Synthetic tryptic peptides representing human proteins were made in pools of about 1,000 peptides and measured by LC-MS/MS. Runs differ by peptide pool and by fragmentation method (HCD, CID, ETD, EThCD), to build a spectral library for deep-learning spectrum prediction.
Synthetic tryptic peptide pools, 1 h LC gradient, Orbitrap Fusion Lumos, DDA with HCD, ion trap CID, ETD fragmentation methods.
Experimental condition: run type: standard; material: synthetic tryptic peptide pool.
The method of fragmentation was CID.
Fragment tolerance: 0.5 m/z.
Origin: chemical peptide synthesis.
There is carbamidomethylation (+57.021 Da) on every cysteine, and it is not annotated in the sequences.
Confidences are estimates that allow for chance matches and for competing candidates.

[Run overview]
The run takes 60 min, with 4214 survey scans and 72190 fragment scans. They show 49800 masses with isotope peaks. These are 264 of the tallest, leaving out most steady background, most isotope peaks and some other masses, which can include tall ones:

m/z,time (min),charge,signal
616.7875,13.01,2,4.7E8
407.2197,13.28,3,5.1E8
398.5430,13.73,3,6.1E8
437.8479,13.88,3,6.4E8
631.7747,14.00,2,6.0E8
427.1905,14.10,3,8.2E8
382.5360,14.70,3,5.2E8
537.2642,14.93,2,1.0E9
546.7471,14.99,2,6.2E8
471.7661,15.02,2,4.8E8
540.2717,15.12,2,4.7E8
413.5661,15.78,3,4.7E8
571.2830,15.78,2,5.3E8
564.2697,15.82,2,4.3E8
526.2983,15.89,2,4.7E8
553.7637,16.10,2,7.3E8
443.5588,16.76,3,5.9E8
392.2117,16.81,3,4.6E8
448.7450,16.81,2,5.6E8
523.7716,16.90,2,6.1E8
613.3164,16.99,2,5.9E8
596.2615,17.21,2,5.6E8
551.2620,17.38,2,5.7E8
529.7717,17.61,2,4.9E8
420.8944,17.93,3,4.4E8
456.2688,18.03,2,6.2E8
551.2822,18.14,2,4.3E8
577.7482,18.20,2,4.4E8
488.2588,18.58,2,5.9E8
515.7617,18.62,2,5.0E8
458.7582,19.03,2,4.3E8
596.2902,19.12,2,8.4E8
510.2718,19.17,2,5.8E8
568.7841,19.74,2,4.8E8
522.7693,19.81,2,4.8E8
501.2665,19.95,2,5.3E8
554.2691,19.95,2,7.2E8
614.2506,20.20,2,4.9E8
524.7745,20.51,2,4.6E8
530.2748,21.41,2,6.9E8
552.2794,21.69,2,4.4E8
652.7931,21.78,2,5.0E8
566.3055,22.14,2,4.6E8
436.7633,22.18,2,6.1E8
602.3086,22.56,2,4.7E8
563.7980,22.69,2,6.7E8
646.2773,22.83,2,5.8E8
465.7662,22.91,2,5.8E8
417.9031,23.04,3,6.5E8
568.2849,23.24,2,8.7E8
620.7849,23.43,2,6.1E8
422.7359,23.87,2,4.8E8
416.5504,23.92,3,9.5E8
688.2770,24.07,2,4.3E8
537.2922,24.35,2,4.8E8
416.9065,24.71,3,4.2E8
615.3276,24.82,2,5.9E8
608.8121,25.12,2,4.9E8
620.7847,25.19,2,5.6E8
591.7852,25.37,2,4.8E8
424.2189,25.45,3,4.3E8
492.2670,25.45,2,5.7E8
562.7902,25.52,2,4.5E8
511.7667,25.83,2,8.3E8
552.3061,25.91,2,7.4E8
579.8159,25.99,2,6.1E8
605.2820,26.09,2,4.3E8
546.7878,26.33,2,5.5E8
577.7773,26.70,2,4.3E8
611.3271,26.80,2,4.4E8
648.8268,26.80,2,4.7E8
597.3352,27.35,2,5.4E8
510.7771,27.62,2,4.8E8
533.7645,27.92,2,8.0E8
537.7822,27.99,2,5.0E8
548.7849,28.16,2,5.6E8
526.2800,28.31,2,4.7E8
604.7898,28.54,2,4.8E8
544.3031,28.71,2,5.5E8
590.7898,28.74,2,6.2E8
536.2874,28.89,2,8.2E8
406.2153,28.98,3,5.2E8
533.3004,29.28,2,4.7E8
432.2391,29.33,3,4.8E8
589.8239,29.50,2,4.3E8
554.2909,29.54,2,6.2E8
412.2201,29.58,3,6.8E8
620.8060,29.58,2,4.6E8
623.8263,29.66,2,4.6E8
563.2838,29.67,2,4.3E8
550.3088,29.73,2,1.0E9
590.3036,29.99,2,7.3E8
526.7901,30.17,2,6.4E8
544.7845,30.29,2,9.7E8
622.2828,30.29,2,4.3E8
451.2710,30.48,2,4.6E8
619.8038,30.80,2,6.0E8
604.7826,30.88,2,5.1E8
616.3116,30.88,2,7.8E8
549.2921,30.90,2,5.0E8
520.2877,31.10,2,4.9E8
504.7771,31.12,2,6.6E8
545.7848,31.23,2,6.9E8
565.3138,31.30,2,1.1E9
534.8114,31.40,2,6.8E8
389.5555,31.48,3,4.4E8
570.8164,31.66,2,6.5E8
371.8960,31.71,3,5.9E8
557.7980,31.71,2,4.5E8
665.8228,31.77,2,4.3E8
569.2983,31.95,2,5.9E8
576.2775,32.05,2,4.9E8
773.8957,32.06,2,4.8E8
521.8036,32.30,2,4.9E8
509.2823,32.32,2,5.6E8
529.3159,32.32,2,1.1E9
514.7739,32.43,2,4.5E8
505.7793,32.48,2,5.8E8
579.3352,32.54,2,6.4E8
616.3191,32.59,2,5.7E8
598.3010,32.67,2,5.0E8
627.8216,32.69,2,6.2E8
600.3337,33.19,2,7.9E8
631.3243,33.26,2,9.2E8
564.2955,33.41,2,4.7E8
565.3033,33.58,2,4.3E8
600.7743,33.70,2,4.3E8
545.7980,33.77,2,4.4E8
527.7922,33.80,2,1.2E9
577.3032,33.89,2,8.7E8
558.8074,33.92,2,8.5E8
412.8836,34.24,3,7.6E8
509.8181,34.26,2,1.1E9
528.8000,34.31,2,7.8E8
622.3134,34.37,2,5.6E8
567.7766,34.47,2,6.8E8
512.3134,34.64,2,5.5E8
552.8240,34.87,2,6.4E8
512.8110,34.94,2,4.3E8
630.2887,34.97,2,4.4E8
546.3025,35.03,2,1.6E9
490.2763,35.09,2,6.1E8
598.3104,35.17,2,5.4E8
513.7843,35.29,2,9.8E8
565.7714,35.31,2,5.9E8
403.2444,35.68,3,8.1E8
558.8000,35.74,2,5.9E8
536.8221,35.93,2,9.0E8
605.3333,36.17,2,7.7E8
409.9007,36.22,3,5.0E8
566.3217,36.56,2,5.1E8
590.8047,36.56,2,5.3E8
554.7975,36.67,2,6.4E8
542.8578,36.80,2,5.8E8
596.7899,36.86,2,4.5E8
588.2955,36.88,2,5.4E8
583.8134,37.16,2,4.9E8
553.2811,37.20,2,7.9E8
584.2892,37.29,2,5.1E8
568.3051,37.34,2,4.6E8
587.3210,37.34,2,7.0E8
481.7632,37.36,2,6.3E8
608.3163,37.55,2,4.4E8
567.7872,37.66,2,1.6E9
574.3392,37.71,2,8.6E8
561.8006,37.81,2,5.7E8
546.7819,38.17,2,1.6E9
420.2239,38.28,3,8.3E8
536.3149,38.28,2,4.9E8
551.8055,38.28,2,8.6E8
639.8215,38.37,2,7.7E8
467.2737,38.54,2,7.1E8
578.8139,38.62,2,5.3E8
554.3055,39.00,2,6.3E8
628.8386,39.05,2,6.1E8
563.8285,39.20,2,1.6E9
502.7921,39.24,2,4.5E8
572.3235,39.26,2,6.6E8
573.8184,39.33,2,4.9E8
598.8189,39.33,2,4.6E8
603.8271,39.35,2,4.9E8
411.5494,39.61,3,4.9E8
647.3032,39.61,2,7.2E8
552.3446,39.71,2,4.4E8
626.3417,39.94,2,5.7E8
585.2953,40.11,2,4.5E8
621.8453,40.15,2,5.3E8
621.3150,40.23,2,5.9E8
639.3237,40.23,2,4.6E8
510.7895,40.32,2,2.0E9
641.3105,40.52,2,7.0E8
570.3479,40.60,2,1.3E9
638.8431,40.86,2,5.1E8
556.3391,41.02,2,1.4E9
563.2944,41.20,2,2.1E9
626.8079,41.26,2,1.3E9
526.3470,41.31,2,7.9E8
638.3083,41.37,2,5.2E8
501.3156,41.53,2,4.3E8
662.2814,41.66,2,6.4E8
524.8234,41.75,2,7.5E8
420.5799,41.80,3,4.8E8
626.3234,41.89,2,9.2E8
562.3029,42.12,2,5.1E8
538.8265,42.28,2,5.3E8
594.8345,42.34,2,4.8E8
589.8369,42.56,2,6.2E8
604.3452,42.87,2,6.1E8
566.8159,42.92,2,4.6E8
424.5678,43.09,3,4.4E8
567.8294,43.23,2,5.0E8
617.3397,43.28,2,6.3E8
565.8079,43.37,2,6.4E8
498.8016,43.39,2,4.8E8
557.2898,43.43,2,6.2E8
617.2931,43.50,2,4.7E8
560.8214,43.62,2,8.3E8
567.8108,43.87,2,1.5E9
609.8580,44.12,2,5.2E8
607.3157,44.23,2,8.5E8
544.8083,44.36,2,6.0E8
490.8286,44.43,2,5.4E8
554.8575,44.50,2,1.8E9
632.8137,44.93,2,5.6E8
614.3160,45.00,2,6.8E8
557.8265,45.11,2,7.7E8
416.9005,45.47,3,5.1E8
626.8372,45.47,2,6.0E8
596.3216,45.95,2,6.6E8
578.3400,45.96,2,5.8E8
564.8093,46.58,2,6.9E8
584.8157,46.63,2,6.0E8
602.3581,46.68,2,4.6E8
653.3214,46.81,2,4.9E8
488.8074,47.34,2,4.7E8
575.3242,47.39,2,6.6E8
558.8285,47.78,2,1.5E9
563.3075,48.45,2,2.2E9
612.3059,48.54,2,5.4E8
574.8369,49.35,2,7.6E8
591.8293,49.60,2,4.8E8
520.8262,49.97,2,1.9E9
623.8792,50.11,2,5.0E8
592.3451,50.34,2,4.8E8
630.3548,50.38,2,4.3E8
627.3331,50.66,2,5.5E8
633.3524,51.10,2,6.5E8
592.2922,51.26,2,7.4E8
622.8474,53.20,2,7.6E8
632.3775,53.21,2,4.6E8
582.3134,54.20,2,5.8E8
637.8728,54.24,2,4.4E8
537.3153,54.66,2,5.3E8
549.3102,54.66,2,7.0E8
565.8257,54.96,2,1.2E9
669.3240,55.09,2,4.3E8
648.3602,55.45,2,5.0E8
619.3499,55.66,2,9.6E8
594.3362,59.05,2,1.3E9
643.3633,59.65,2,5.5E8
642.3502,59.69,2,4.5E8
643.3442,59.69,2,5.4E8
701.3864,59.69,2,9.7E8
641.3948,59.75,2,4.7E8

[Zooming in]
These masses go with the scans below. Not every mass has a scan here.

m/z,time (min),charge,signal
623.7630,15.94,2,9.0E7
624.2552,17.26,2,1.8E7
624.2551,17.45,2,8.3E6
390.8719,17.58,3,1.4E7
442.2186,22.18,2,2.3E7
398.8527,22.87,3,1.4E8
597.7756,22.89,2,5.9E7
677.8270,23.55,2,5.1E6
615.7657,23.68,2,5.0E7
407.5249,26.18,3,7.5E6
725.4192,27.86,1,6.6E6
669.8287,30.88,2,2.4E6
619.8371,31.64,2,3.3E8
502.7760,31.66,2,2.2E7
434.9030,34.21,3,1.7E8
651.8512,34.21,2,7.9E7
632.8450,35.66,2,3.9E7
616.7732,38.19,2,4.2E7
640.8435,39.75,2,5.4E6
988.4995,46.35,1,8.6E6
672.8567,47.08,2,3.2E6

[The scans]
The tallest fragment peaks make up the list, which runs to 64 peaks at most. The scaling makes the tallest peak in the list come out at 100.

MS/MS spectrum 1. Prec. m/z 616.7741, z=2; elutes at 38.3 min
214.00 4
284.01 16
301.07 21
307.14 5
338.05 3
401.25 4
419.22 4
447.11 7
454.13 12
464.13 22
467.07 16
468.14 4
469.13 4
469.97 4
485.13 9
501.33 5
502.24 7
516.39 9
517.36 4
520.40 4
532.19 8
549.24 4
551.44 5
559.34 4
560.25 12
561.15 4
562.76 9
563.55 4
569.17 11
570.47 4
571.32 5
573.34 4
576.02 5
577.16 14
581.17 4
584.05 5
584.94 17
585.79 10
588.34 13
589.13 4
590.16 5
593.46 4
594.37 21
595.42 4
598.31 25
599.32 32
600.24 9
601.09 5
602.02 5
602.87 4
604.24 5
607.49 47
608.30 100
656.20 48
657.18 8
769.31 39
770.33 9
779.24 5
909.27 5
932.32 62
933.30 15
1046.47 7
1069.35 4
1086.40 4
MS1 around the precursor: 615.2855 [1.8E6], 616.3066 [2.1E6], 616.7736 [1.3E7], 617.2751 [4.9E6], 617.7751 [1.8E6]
Peptide: WNYISDFCK
Assignment confidence: high
Peak identities: 307.14 y2; 454.13 y3; 569.17 y4; 656.20 y5; 769.31 y6; 932.32 y7; 1046.47 y8; 301.07 b2; 464.13 b3; 577.16 b4; 779.24 b6; 1086.40 b8; 284.01 b2-NH3; 447.11 b3-NH3; 559.34 b4-H2O; 560.25 b4-NH3; 909.27 b7-NH3; 1069.35 b8-NH3; 549.24 a4; 607.49 p-H2O++; 561.15 b4-NH3 isotope; 657.18 y5 isotope; 770.33 y6 isotope; 933.30 y7 isotope

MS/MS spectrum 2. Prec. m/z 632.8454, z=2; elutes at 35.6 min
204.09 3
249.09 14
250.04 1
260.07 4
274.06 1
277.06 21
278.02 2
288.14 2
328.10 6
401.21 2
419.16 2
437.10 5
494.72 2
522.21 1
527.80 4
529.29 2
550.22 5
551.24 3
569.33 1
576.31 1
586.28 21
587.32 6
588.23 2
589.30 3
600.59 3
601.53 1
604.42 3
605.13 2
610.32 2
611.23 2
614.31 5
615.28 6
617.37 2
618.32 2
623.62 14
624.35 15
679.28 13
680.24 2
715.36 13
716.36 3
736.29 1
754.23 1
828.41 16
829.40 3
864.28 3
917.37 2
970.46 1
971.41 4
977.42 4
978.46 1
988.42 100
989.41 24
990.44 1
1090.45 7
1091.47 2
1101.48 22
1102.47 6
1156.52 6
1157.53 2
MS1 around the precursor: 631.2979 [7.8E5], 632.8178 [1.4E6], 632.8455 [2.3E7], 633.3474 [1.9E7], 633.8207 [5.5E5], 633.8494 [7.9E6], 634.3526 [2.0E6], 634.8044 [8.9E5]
Peptide: (+26.02)-HICLEGQLIR
Assignment confidence: medium
Peak identities: 288.14 y2; 401.21 y3; 529.29 y4; 586.28 y5; 715.36 y6; 828.41 y7; 988.42 y8; 1101.48 y9; 277.06 b2; 437.10 b3; 550.22 b4; 679.28 b5; 736.29 b6; 864.28 b7; 977.42 b8; 1090.45 b9; 971.41 y8-NH3; 260.07 b2-NH3; 249.09 a2; 623.62 p-H2O++; 587.32 y5 isotope; 680.24 b5 isotope; 716.36 y6 isotope; 829.40 y7 isotope; 978.46 b8 isotope; 989.41 y8 isotope; 1091.47 b9 isotope; 1102.47 y9 isotope

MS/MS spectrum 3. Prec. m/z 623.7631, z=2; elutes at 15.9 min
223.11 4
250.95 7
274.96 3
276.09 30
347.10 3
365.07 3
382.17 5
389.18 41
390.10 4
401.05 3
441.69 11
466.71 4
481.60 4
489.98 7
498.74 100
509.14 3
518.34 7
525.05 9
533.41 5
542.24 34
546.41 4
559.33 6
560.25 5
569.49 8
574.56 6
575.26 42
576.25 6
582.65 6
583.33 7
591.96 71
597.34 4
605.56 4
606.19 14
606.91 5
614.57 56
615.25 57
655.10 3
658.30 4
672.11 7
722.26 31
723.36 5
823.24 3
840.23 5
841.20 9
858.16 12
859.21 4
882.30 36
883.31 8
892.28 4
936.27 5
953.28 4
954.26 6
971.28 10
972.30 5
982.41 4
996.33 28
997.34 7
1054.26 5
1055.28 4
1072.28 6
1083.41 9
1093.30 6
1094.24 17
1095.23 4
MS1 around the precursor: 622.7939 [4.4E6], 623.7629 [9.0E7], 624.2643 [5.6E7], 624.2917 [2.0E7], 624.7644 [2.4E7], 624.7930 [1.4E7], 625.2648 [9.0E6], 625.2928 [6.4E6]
Peptide: YSNCM(+15.99)GEITR
Assignment confidence: high
Peak identities: 276.09 y2; 389.18 y3; 518.34 y4; 575.26 y5; 722.26 y6; 882.30 y7; 441.69 y7++; 996.33 y8; 498.74 y8++; 1083.41 y9; 542.24 y9++; 250.95 b2; 365.07 b3; 525.05 b4; 672.11 b5; 858.16 b7; 971.28 b8; 1072.28 b9; 347.10 b3-H2O; 655.10 b5-NH3; 840.23 b7-H2O; 841.20 b7-NH3; 953.28 b8-H2O; 954.26 b8-NH3; 1054.26 b9-H2O; 223.11 a2; 614.57 p-H2O++; 390.10 y3 isotope; 576.25 y5 isotope; 723.36 y6 isotope; 859.21 b7 isotope; 883.31 y7 isotope; 972.30 b8 isotope; 997.34 y8 isotope

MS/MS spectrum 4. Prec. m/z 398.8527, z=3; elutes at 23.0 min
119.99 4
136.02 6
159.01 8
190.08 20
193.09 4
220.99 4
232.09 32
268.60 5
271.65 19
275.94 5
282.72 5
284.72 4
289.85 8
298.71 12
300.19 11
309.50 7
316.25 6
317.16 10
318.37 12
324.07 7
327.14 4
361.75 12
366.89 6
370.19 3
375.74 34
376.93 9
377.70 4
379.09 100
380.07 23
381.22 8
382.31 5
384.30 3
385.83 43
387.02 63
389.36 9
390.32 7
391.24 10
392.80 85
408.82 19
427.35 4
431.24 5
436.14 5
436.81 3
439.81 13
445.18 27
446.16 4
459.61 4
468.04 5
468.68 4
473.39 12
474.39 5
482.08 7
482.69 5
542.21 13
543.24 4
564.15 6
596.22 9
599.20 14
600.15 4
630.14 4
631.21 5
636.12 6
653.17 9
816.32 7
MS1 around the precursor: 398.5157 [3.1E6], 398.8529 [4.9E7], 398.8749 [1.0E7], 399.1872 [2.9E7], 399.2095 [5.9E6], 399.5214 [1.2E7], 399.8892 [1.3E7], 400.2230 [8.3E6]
Peptide: WHQGSGYFGR
Assignment confidence: high
Peak identities: 232.09 y2; 379.09 y3; 190.08 y3++; 542.21 y4; 271.65 y4++; 599.20 y5; 300.19 y5++; 436.14 y8++; 324.07 b2; 596.22 b5; 298.71 b5++; 653.17 b6; 327.14 b6++; 816.32 b7; 408.82 b7++; 392.80 p-H2O+++; 119.99 Imm-F; 136.02 Imm-Y; 380.07 y3 isotope; 543.24 y4 isotope; 600.15 y5 isotope

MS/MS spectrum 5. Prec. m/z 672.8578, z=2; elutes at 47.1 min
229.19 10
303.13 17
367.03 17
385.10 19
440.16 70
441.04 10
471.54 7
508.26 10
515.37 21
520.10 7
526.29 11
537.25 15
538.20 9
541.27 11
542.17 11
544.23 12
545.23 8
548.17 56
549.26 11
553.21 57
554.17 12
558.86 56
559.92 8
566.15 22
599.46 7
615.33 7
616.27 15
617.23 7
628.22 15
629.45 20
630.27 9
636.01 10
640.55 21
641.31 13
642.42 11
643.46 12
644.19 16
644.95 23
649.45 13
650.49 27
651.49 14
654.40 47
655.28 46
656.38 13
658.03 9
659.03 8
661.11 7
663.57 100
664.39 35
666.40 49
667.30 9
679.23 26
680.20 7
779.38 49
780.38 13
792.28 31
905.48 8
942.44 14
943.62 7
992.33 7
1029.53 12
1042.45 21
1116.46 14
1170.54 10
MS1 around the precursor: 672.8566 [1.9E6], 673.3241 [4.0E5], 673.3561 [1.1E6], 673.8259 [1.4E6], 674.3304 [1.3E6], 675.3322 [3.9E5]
Peptide: (+42.01)-WSSYLLIHQR
Assignment confidence: fairly high
Peak identities: 303.13 y2; 440.16 y3; 553.21 y4; 666.40 y5; 779.38 y6; 942.44 y7; 1029.53 y8; 515.37 y8++; 1116.46 y9; 558.86 y9++; 566.15 b4; 679.23 b5; 792.28 b6; 905.48 b7; 1042.45 b8; 1170.54 b9; 385.10 b3-H2O; 548.17 b4-H2O; 661.11 b5-H2O; 663.57 p-H2O++; 441.04 y3 isotope; 549.26 b4-H2O isotope; 554.17 y4 isotope; 667.30 y5 isotope; 680.20 b5 isotope; 780.38 y6 isotope; 943.62 y7 isotope

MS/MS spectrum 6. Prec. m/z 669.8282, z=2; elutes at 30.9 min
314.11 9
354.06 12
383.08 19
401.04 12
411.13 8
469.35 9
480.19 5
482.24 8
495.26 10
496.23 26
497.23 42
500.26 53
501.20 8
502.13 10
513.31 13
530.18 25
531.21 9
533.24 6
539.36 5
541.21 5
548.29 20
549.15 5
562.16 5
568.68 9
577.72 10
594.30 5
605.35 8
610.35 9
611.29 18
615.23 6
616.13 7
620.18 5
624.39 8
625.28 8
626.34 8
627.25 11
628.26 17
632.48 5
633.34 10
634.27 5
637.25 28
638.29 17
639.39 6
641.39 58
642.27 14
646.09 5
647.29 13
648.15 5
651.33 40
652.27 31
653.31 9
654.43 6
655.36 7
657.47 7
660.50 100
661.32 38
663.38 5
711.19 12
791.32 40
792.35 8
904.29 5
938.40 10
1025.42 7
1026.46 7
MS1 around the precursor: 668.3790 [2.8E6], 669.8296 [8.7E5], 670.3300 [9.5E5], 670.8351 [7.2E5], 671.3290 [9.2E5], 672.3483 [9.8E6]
Peptide: (-17.03)-QMASFYQPQKK
Assignment confidence: high
Peak identities: 500.26 y4; 628.26 y5; 791.32 y6; 938.40 y7; 1025.42 y8; 513.31 y8++; 314.11 b3; 401.04 b4; 711.19 b6; 482.24 y4-H2O; 611.29 y5-NH3; 383.08 b4-H2O; 530.18 b5-H2O; 660.50 p-H2O++; 501.20 y4 isotope; 531.21 b5-H2O isotope; 792.35 y6 isotope

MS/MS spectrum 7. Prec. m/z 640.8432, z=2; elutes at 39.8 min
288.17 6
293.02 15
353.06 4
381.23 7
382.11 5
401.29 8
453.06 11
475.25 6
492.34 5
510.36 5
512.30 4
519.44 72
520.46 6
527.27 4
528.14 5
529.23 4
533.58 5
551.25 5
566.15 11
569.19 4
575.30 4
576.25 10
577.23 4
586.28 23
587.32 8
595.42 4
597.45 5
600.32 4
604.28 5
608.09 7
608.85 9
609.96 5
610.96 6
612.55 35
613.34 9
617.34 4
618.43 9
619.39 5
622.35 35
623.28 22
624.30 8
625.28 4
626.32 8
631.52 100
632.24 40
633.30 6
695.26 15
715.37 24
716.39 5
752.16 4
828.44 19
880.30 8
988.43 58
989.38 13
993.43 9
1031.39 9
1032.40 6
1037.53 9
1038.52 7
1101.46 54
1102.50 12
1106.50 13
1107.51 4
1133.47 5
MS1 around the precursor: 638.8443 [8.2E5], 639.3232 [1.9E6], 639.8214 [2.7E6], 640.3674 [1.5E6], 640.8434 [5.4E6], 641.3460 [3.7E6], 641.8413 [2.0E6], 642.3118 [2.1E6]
Peptide: (+42.01)-HICLEGQLIR
Assignment confidence: medium
Peak identities: 288.17 y2; 401.29 y3; 529.23 y4; 586.28 y5; 715.37 y6; 828.44 y7; 988.43 y8; 1101.46 y9; 551.25 y9++; 293.02 b2; 453.06 b3; 566.15 b4; 695.26 b5; 752.16 b6; 880.30 b7; 993.43 b8; 1106.50 b9; 512.30 y4-NH3; 569.19 y5-NH3; 631.52 p-H2O++; 587.32 y5 isotope; 716.39 y6 isotope; 989.38 y8 isotope; 1102.50 y9 isotope; 1107.51 b9 isotope

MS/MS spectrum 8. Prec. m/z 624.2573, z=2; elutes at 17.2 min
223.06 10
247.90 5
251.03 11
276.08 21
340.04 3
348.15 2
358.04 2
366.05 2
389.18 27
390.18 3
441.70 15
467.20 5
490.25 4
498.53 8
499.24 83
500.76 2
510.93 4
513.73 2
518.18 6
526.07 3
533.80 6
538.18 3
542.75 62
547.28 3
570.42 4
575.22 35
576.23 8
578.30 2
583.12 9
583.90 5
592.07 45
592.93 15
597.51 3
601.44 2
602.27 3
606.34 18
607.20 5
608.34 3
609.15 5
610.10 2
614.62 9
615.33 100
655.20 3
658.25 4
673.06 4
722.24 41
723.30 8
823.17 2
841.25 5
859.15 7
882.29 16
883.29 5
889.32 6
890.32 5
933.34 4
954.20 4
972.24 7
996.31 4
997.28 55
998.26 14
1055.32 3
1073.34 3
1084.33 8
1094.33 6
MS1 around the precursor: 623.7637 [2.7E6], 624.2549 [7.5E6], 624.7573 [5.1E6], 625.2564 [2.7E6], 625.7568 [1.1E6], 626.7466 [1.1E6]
Compared with scan 3, the neutral mass is about 0.99 Da heavier. The peaks in common include that scan's y2, y3, y4, y5, y6, y7, y7++ and y8++.
Peptide: YSN(+0.98)CM(+15.99)GEITR
Assignment confidence: high
Peak identities: 276.08 y2; 389.18 y3; 518.18 y4; 575.22 y5; 722.24 y6; 882.29 y7; 441.70 y7++; 997.28 y8; 499.24 y8++; 1084.33 y9; 542.75 y9++; 251.03 b2; 366.05 b3; 526.07 b4; 673.06 b5; 859.15 b7; 972.24 b8; 1073.34 b9; 348.15 b3-H2O; 841.25 b7-H2O; 954.20 b8-H2O; 1055.32 b9-H2O; 223.06 a2; 615.33 p-H2O++; 390.18 y3 isotope; 576.23 y5 isotope; 723.30 y6 isotope; 883.29 y7 isotope; 998.26 y8 isotope

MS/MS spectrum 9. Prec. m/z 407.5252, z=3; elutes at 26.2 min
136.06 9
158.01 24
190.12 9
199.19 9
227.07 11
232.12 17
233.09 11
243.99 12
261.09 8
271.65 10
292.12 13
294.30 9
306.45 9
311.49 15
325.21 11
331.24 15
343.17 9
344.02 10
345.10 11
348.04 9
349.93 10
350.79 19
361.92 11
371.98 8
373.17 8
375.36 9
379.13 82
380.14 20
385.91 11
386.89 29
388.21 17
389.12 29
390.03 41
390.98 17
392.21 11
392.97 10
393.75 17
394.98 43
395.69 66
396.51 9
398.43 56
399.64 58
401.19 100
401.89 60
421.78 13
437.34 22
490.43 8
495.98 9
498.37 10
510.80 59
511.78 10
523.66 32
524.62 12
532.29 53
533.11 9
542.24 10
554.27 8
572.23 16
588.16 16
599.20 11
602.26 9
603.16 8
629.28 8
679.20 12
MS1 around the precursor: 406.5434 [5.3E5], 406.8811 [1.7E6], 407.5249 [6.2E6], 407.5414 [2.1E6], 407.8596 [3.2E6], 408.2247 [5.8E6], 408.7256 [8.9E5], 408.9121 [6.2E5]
Relative to scan 4, the neutral mass is about 26.02 Da heavier. Shared peaks include scan 4's y2, y3, y4 and y5. Moved by the same mass, divided by the ion's charge: scan 4's b6 to 679.20, b7++ to 421.78.
Peptide: (+26.02)-WHQGSGYFGR
Assignment confidence: fairly high
Peak identities: 232.12 y2; 379.13 y3; 542.24 y4; 599.20 y5; 679.20 b6; 421.78 b7++; 523.66 b9++; 401.89 p-H2O+++; 136.06 Imm-Y; 380.14 y3 isotope

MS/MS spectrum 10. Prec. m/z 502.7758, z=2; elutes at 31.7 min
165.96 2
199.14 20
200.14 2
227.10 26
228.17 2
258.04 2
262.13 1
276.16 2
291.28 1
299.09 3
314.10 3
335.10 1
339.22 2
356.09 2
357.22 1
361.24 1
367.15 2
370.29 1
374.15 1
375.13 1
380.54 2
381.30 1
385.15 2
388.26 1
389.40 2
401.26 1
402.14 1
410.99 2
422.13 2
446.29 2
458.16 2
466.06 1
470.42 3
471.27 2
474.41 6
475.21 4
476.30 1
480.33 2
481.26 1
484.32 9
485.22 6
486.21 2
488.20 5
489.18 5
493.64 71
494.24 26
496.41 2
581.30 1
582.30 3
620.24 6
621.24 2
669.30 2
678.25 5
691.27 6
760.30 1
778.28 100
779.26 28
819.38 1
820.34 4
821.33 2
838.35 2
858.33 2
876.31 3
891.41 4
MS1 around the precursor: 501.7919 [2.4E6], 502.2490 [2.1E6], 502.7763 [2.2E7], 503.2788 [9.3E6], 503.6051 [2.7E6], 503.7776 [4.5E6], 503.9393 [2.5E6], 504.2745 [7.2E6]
Peptide: ILSAMNLDK
Assignment confidence: high
Peak identities: 620.24 y5; 691.27 y6; 778.28 y7; 891.41 y8; 227.10 b2; 314.10 b3; 385.15 b4; 858.33 b8; 367.15 b4-H2O; 199.14 a2; 488.20 a5; 493.64 p-H2O++; 621.24 y5 isotope; 779.26 y7 isotope

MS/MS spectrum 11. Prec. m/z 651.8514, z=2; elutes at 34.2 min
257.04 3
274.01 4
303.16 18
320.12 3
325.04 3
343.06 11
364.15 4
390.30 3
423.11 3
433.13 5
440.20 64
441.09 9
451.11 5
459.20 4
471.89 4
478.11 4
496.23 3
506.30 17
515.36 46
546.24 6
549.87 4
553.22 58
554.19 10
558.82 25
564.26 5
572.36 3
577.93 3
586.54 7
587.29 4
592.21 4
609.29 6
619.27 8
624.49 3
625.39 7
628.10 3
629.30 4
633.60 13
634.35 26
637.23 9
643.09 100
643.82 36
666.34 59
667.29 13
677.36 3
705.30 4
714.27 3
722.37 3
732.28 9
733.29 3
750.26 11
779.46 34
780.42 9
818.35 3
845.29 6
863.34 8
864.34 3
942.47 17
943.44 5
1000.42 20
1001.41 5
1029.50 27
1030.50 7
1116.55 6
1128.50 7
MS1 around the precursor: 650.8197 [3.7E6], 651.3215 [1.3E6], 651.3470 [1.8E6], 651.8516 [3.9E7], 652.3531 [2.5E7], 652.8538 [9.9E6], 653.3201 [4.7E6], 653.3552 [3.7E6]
Relative to scan 5, the neutral mass is about 42.01 Da lighter. Recurring here: that scan's y4, y5, y6, y7, y8, y8++, y9 and y9++. Moved by the same mass: scan 5's b5 to 637.23, b6 to 750.26, b7 to 863.34, b8 to 1000.42, b9 to 1128.50.
Peptide: WSSYLLIHQR
Assignment confidence: high
Peak identities: 303.16 y2; 440.20 y3; 553.22 y4; 666.34 y5; 779.46 y6; 390.30 y6++; 942.47 y7; 471.89 y7++; 1029.50 y8; 515.36 y8++; 1116.55 y9; 558.82 y9++; 274.01 b2; 637.23 b5; 750.26 b6; 863.34 b7; 1000.42 b8; 1128.50 b9; 423.11 y3-NH3; 343.06 b3-H2O; 619.27 b5-H2O; 732.28 b6-H2O; 845.29 b7-H2O; 496.23 a4; 506.30 y8-H2O++ or b4-H2O; 643.09 p-H2O++; 643.82 p-NH3++; 441.09 y3 isotope; 554.19 y4 isotope; 667.29 y5 isotope; 733.29 b6-H2O isotope; 780.42 y6 isotope; 864.34 b7 isotope; 943.44 y7 isotope; 1001.41 b8 isotope; 1030.50 y8 isotope

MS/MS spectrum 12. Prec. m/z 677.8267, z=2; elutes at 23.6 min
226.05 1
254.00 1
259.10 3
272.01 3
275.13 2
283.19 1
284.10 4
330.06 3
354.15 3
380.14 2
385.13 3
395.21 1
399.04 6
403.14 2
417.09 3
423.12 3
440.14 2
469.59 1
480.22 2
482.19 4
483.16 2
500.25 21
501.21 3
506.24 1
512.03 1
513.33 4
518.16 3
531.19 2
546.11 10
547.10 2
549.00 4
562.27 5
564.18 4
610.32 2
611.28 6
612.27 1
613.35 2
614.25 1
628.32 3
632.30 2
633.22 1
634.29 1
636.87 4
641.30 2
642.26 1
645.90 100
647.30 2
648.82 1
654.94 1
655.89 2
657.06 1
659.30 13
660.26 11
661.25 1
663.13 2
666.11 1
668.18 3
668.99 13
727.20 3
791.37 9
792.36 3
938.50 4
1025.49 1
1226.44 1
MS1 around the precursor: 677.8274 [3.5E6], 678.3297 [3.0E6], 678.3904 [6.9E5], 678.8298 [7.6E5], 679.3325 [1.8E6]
Relative to scan 6, the neutral mass is about 16.00 Da heavier. Shared peaks include scan 6's y4, y5, y6, y7 and y8++. Shifted by that mass: that scan's b3 to 330.06, b4 to 417.09, b6 to 727.20.
Peptide: (-17.03)-QM(+15.99)ASFYQPQKK
Assignment confidence: high
Peak identities: 275.13 y2; 500.25 y4; 628.32 y5; 791.37 y6; 938.50 y7; 513.33 y8++; 259.10 b2; 330.06 b3; 417.09 b4; 564.18 b5; 727.20 b6; 385.13 y3-H2O; 482.19 y4-H2O; 610.32 y5-H2O; 611.28 y5-NH3; 613.35 y10-H2O++; 399.04 b4-H2O; 546.11 b5-H2O; 668.99 p-H2O++; 483.16 y4-H2O isotope; 501.21 y4 isotope; 612.27 y5-NH3 isotope; 792.36 y6 isotope

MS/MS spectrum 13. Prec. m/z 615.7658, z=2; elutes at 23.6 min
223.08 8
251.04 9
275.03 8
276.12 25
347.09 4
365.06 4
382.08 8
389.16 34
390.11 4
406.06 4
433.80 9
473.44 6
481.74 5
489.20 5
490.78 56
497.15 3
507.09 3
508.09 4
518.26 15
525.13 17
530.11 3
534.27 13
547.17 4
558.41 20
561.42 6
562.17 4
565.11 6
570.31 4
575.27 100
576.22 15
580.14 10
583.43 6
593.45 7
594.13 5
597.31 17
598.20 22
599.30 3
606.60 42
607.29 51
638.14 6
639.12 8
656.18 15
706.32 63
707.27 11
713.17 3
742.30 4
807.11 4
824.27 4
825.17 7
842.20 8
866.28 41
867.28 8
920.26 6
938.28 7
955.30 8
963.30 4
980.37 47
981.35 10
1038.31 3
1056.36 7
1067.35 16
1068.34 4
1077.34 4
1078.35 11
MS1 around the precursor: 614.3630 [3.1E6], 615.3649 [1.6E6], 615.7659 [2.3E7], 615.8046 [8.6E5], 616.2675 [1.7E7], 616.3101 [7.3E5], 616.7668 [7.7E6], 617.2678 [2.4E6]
Against scan 3, the neutral mass is about 15.99 Da lighter. Recurring here: scan 3's b2, b3, b4, y2, y3, y4 and y5. Shifted by that mass: scan 3's b5 to 656.18, b7 to 842.20, b8 to 955.30, b9 to 1056.36, y6 to 706.32.
Peptide: YSNCMGEITR
Assignment confidence: high
Peak identities: 276.12 y2; 389.16 y3; 518.26 y4; 575.27 y5; 706.32 y6; 866.28 y7; 433.80 y7++; 980.37 y8; 490.78 y8++; 1067.35 y9; 534.27 y9++; 251.04 b2; 365.06 b3; 525.13 b4; 656.18 b5; 713.17 b6; 842.20 b7; 955.30 b8; 1056.36 b9; 963.30 y8-NH3; 347.09 b3-H2O; 507.09 b4-H2O; 508.09 b4-NH3; 638.14 b5-H2O; 639.12 b5-NH3; 824.27 b7-H2O; 825.17 b7-NH3; 938.28 b8-NH3; 1038.31 b9-H2O; 223.08 a2; 497.15 a4; 606.60 p-H2O++; 390.11 y3 isotope; 576.22 y5 isotope; 707.27 y6 isotope; 867.28 y7 isotope; 981.35 y8 isotope; 1068.34 y9 isotope

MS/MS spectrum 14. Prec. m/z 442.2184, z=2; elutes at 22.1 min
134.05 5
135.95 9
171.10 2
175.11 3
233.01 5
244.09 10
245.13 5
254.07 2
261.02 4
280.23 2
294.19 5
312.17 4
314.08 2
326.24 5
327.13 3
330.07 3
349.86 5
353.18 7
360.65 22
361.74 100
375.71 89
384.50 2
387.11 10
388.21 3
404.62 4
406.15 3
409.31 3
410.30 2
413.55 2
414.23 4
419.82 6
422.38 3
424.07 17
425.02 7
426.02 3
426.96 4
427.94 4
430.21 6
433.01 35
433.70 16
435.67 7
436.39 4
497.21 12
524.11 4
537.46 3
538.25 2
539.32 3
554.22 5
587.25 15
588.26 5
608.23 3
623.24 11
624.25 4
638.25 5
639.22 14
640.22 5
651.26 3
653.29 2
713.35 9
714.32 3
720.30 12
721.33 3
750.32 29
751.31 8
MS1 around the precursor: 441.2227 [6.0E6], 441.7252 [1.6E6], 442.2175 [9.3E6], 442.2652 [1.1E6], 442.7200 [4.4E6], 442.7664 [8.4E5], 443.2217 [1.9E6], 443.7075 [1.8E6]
Peptide: YPVHGPVD
Assignment confidence: high
Peak identities: 134.05 y1; 330.07 y3; 387.11 y4; 524.11 y5; 623.24 y6; 720.30 y7; 360.65 y7++; 261.02 b2; 497.21 b4; 554.22 b5; 651.26 b6; 750.32 b7; 375.71 b7++; 433.01 p-H2O++; 388.21 y4 isotope; 624.25 y6 isotope; 721.33 y7 isotope; 751.31 b7 isotope

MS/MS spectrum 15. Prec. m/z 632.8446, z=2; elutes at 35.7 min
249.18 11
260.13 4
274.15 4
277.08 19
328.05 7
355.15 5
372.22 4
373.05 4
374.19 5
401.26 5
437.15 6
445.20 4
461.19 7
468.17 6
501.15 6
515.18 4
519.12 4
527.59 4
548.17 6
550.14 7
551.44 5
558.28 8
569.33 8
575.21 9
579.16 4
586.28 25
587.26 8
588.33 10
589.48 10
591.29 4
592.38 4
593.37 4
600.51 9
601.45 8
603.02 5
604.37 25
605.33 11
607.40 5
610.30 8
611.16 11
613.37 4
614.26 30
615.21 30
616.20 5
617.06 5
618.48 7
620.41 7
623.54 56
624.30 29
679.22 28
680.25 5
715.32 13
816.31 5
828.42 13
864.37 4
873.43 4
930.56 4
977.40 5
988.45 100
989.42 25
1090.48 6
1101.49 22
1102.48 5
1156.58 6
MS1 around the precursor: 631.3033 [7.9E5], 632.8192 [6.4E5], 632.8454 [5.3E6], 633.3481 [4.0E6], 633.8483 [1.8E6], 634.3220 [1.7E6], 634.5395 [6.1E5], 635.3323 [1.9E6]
Peptide: (+26.02)-HICLEGQLIR
Assignment confidence: medium
Peak identities: 401.26 y3; 586.28 y5; 715.32 y6; 828.42 y7; 988.45 y8; 1101.49 y9; 277.08 b2; 437.15 b3; 550.14 b4; 679.22 b5; 864.37 b7; 977.40 b8; 1090.48 b9; 569.33 y5-NH3; 249.18 a2; 623.54 p-H2O++; 587.26 y5 isotope; 680.25 b5 isotope; 989.42 y8 isotope; 1102.48 y9 isotope

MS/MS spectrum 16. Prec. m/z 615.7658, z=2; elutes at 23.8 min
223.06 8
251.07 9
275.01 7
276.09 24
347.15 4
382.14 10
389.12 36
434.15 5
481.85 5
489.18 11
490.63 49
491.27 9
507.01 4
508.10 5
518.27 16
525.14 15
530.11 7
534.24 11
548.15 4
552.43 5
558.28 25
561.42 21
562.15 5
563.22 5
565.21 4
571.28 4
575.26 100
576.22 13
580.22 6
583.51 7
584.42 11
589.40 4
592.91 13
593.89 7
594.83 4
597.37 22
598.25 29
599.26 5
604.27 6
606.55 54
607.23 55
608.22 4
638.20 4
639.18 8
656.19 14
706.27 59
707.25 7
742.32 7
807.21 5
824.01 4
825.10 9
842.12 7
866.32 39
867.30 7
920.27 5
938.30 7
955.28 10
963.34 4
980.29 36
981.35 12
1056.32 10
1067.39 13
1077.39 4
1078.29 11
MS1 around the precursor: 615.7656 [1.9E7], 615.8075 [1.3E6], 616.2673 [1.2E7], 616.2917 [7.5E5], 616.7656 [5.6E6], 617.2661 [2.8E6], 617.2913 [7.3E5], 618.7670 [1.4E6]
Same precursor as scan 13 and at about the same time. Shared peaks include scan 13's y4, y5, y6, y7, y8, y8++, y9 and y9++.
Peptide: YSNCMGEITR
Assignment confidence: high
Peak identities: 276.09 y2; 389.12 y3; 518.27 y4; 575.26 y5; 706.27 y6; 866.32 y7; 980.29 y8; 490.63 y8++; 1067.39 y9; 534.24 y9++; 251.07 b2; 525.14 b4; 656.19 b5; 842.12 b7; 955.28 b8; 1056.32 b9; 558.28 y5-NH3; 963.34 y8-NH3; 347.15 b3-H2O; 507.01 b4-H2O; 508.10 b4-NH3; 638.20 b5-H2O; 639.18 b5-NH3; 825.10 b7-NH3; 938.30 b8-NH3; 223.06 a2; 606.55 p-H2O++; 576.22 y5 isotope; 707.25 y6 isotope; 867.30 y7 isotope; 981.35 y8 isotope

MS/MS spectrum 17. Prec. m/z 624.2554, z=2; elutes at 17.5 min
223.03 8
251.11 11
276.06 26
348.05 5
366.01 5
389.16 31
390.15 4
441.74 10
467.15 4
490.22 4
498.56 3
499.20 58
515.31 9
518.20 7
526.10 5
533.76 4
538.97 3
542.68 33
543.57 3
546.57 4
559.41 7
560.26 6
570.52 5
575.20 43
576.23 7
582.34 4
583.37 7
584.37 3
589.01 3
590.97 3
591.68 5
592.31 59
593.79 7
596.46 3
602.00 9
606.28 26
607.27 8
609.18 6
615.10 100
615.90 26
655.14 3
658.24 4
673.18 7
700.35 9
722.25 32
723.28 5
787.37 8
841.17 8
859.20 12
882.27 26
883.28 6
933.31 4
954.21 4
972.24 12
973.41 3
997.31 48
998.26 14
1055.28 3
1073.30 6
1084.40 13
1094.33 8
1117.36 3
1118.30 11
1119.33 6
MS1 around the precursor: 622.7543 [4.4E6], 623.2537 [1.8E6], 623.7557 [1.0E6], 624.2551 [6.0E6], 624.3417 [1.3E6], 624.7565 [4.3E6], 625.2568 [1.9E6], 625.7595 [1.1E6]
The same precursor as scan 8 and at about the same time. Shared peaks include scan 8's y5, y6, y7, y7++, y8, y8++, y9 and y9++.
Peptide: YSN(+0.98)CM(+15.99)GEITR
Assignment confidence: high
Peak identities: 276.06 y2; 389.16 y3; 518.20 y4; 575.20 y5; 722.25 y6; 882.27 y7; 441.74 y7++; 997.31 y8; 499.20 y8++; 1084.40 y9; 542.68 y9++; 251.11 b2; 366.01 b3; 526.10 b4; 673.18 b5; 859.20 b7; 972.24 b8; 1073.30 b9; 348.05 b3-H2O; 655.14 b5-H2O; 841.17 b7-H2O; 954.21 b8-H2O; 1055.28 b9-H2O; 223.03 a2; 615.10 p-H2O++; 390.15 y3 isotope; 576.23 y5 isotope; 723.28 y6 isotope; 883.28 y7 isotope; 973.41 b8 isotope; 998.26 y8 isotope

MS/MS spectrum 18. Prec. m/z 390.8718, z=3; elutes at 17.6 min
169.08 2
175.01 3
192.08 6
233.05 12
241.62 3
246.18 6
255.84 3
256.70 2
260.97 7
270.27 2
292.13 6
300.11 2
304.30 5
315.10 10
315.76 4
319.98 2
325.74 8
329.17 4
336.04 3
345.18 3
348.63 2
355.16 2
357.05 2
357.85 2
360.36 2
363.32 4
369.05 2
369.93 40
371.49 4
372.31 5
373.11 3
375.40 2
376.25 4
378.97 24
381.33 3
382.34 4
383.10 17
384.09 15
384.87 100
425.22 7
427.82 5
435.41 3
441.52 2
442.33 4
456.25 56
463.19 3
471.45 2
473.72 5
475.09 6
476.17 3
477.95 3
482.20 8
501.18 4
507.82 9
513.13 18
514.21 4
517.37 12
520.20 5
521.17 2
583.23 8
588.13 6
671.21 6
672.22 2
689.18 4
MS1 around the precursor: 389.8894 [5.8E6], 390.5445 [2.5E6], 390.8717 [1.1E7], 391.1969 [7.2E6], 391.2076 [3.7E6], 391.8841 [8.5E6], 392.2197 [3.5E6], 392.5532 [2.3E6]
Peptide: HSSYLTVHAR
Assignment confidence: high
Peak identities: 175.01 y1; 383.10 y3; 482.20 y4; 583.23 y5; 292.13 y5++; 233.05 y6+++; 473.72 y8++; 517.37 y9++; 475.09 b4; 588.13 b5; 689.18 b6; 384.87 p-H2O+++; 476.17 b4 isotope

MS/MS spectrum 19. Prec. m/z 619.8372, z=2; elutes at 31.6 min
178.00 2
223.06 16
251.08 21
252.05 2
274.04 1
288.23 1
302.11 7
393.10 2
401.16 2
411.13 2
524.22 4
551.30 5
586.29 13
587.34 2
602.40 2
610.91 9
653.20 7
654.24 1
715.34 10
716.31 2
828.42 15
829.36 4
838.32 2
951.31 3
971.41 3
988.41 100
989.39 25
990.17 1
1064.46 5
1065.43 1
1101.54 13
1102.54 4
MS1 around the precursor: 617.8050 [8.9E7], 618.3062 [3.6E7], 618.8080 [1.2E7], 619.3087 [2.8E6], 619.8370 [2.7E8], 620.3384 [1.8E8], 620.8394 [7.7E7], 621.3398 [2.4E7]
Peptide: HICLEGQLIR
Assignment confidence: high
Peak identities: 288.23 y2; 401.16 y3; 586.29 y5; 715.34 y6; 828.42 y7; 988.41 y8; 1101.54 y9; 551.30 y9++; 251.08 b2; 411.13 b3; 524.22 b4; 653.20 b5; 838.32 b7; 951.31 b8; 1064.46 b9; 971.41 y8-NH3; 393.10 b3-H2O; 223.06 a2; 610.91 p-H2O++; 587.34 y5 isotope; 654.24 b5 isotope; 716.31 y6 isotope; 829.36 y7 isotope; 989.39 y8 isotope; 1065.43 b9 isotope; 1102.54 y9 isotope

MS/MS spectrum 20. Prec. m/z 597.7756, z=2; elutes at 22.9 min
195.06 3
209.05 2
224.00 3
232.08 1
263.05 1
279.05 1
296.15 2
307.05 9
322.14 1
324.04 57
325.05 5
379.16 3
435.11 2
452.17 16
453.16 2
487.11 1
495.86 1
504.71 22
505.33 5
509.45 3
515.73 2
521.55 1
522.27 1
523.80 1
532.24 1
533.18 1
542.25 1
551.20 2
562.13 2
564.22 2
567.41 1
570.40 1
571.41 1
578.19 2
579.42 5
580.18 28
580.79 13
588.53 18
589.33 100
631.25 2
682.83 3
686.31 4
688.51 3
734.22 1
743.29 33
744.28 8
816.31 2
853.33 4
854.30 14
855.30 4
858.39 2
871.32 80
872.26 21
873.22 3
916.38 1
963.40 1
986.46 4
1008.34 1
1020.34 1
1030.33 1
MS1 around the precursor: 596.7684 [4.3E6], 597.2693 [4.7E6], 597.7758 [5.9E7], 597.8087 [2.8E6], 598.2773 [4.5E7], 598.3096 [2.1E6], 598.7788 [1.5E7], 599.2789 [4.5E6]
Same neutral mass as scan 4, at another charge and at about the same time. The peaks in common include that scan's b2, b7 and y3.
Peptide: WHQGSGYFGR
Assignment confidence: high
Peak identities: 379.16 y3; 686.31 y6; 743.29 y7; 871.32 y8; 504.71 y9++; 324.04 b2; 452.17 b3; 816.31 b7; 853.33 y8-H2O; 854.30 y8-NH3; 307.05 b2-NH3; 435.11 b3-NH3; 296.15 a2; 588.53 p-H2O++; 453.16 b3 isotope; 744.28 y7 isotope; 855.30 y8-NH3 isotope; 872.26 y8 isotope

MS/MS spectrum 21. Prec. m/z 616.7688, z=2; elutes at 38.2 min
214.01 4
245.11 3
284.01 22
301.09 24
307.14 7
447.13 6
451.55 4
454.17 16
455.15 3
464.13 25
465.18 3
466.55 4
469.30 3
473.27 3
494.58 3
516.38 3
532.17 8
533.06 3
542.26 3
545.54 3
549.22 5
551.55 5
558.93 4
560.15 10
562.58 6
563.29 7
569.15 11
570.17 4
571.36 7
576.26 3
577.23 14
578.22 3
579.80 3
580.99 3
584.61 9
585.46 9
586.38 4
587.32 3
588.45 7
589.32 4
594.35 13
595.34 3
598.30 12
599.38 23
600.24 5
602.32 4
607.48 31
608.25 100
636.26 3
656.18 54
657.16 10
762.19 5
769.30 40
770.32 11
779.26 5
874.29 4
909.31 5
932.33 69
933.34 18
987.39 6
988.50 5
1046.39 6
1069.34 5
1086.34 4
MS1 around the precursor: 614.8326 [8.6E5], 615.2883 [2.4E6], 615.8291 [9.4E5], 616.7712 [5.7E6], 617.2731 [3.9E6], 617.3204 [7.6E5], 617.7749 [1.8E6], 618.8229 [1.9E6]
The same precursor as scan 1 and at about the same time. Recurring here: scan 1's b8, y2, y3, y4, y5, y6, y7 and y8.
Peptide: WNYISDFCK
Assignment confidence: fairly high
Peak identities: 307.14 y2; 454.17 y3; 569.15 y4; 656.18 y5; 769.30 y6; 932.33 y7; 1046.39 y8; 301.09 b2; 464.13 b3; 577.23 b4; 779.26 b6; 1086.34 b8; 284.01 b2-NH3; 447.13 b3-NH3; 560.15 b4-NH3; 762.19 b6-NH3; 909.31 b7-NH3; 1069.34 b8-NH3; 549.22 a4; 636.26 a5; 607.48 p-H2O++; 455.15 y3 isotope; 465.18 b3 isotope; 570.17 y4 isotope; 578.22 b4 isotope; 657.16 y5 isotope; 770.32 y6 isotope; 933.34 y7 isotope

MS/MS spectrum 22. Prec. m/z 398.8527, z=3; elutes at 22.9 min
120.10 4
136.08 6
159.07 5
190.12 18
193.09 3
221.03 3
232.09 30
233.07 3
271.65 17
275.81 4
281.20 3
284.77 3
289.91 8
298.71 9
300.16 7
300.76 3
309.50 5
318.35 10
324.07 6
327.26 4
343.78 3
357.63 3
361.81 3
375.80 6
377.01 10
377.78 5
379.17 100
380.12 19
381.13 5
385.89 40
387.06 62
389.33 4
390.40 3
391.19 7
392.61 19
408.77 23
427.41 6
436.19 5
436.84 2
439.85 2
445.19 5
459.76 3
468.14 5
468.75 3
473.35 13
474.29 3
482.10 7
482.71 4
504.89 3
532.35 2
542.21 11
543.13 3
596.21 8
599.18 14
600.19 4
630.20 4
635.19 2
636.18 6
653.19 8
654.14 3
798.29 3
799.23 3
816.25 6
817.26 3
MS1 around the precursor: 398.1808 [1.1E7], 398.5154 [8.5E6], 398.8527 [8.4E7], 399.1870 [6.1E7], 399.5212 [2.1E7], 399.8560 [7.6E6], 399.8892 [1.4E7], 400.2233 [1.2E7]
The same precursor as scan 4 and at about the same time. Shared peaks include that scan's y2, y3, y3++, y4, y4++, y5, y5++ and y8++.
Peptide: WHQGSGYFGR
Assignment confidence: high
Peak identities: 232.09 y2; 379.17 y3; 190.12 y3++; 542.21 y4; 271.65 y4++; 599.18 y5; 300.16 y5++; 343.78 y6++; 436.19 y8++; 324.07 b2; 596.21 b5; 298.71 b5++; 653.19 b6; 816.25 b7; 408.77 b7++; 482.10 b8++; 635.19 b6-H2O; 318.35 b6-H2O++; 798.29 b7-H2O; 473.35 b8-H2O++; 289.91 b5-H2O++ or b5-NH3++; 120.10 Imm-F; 136.08 Imm-Y; 380.12 y3 isotope; 543.13 y4 isotope; 600.19 y5 isotope; 654.14 b6 isotope; 817.26 b7 isotope

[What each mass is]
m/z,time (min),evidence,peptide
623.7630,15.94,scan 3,YSNCM(+15.99)GEITR
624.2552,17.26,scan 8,YSN(+0.98)CM(+15.99)GEITR
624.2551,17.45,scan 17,YSN(+0.98)CM(+15.99)GEITR
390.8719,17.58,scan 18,HSSYLTVHAR
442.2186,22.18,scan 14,YPVHGPVD
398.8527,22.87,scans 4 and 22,WHQGSGYFGR
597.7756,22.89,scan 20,WHQGSGYFGR
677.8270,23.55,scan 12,(-17.03)-QM(+15.99)ASFYQPQKK
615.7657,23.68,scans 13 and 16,YSNCMGEITR
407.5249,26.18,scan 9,(+26.02)-WHQGSGYFGR
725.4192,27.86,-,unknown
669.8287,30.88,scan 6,(-17.03)-QMASFYQPQKK
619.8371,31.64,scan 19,HICLEGQLIR
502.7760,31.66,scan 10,ILSAMNLDK
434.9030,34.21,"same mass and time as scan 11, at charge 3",WSSYLLIHQR
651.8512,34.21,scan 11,WSSYLLIHQR
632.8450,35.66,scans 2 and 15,(+26.02)-HICLEGQLIR (uncertain)
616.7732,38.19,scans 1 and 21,WNYISDFCK
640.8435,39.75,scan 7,(+42.01)-HICLEGQLIR (uncertain)
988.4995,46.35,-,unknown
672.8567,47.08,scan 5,(+42.01)-WSSYLLIHQR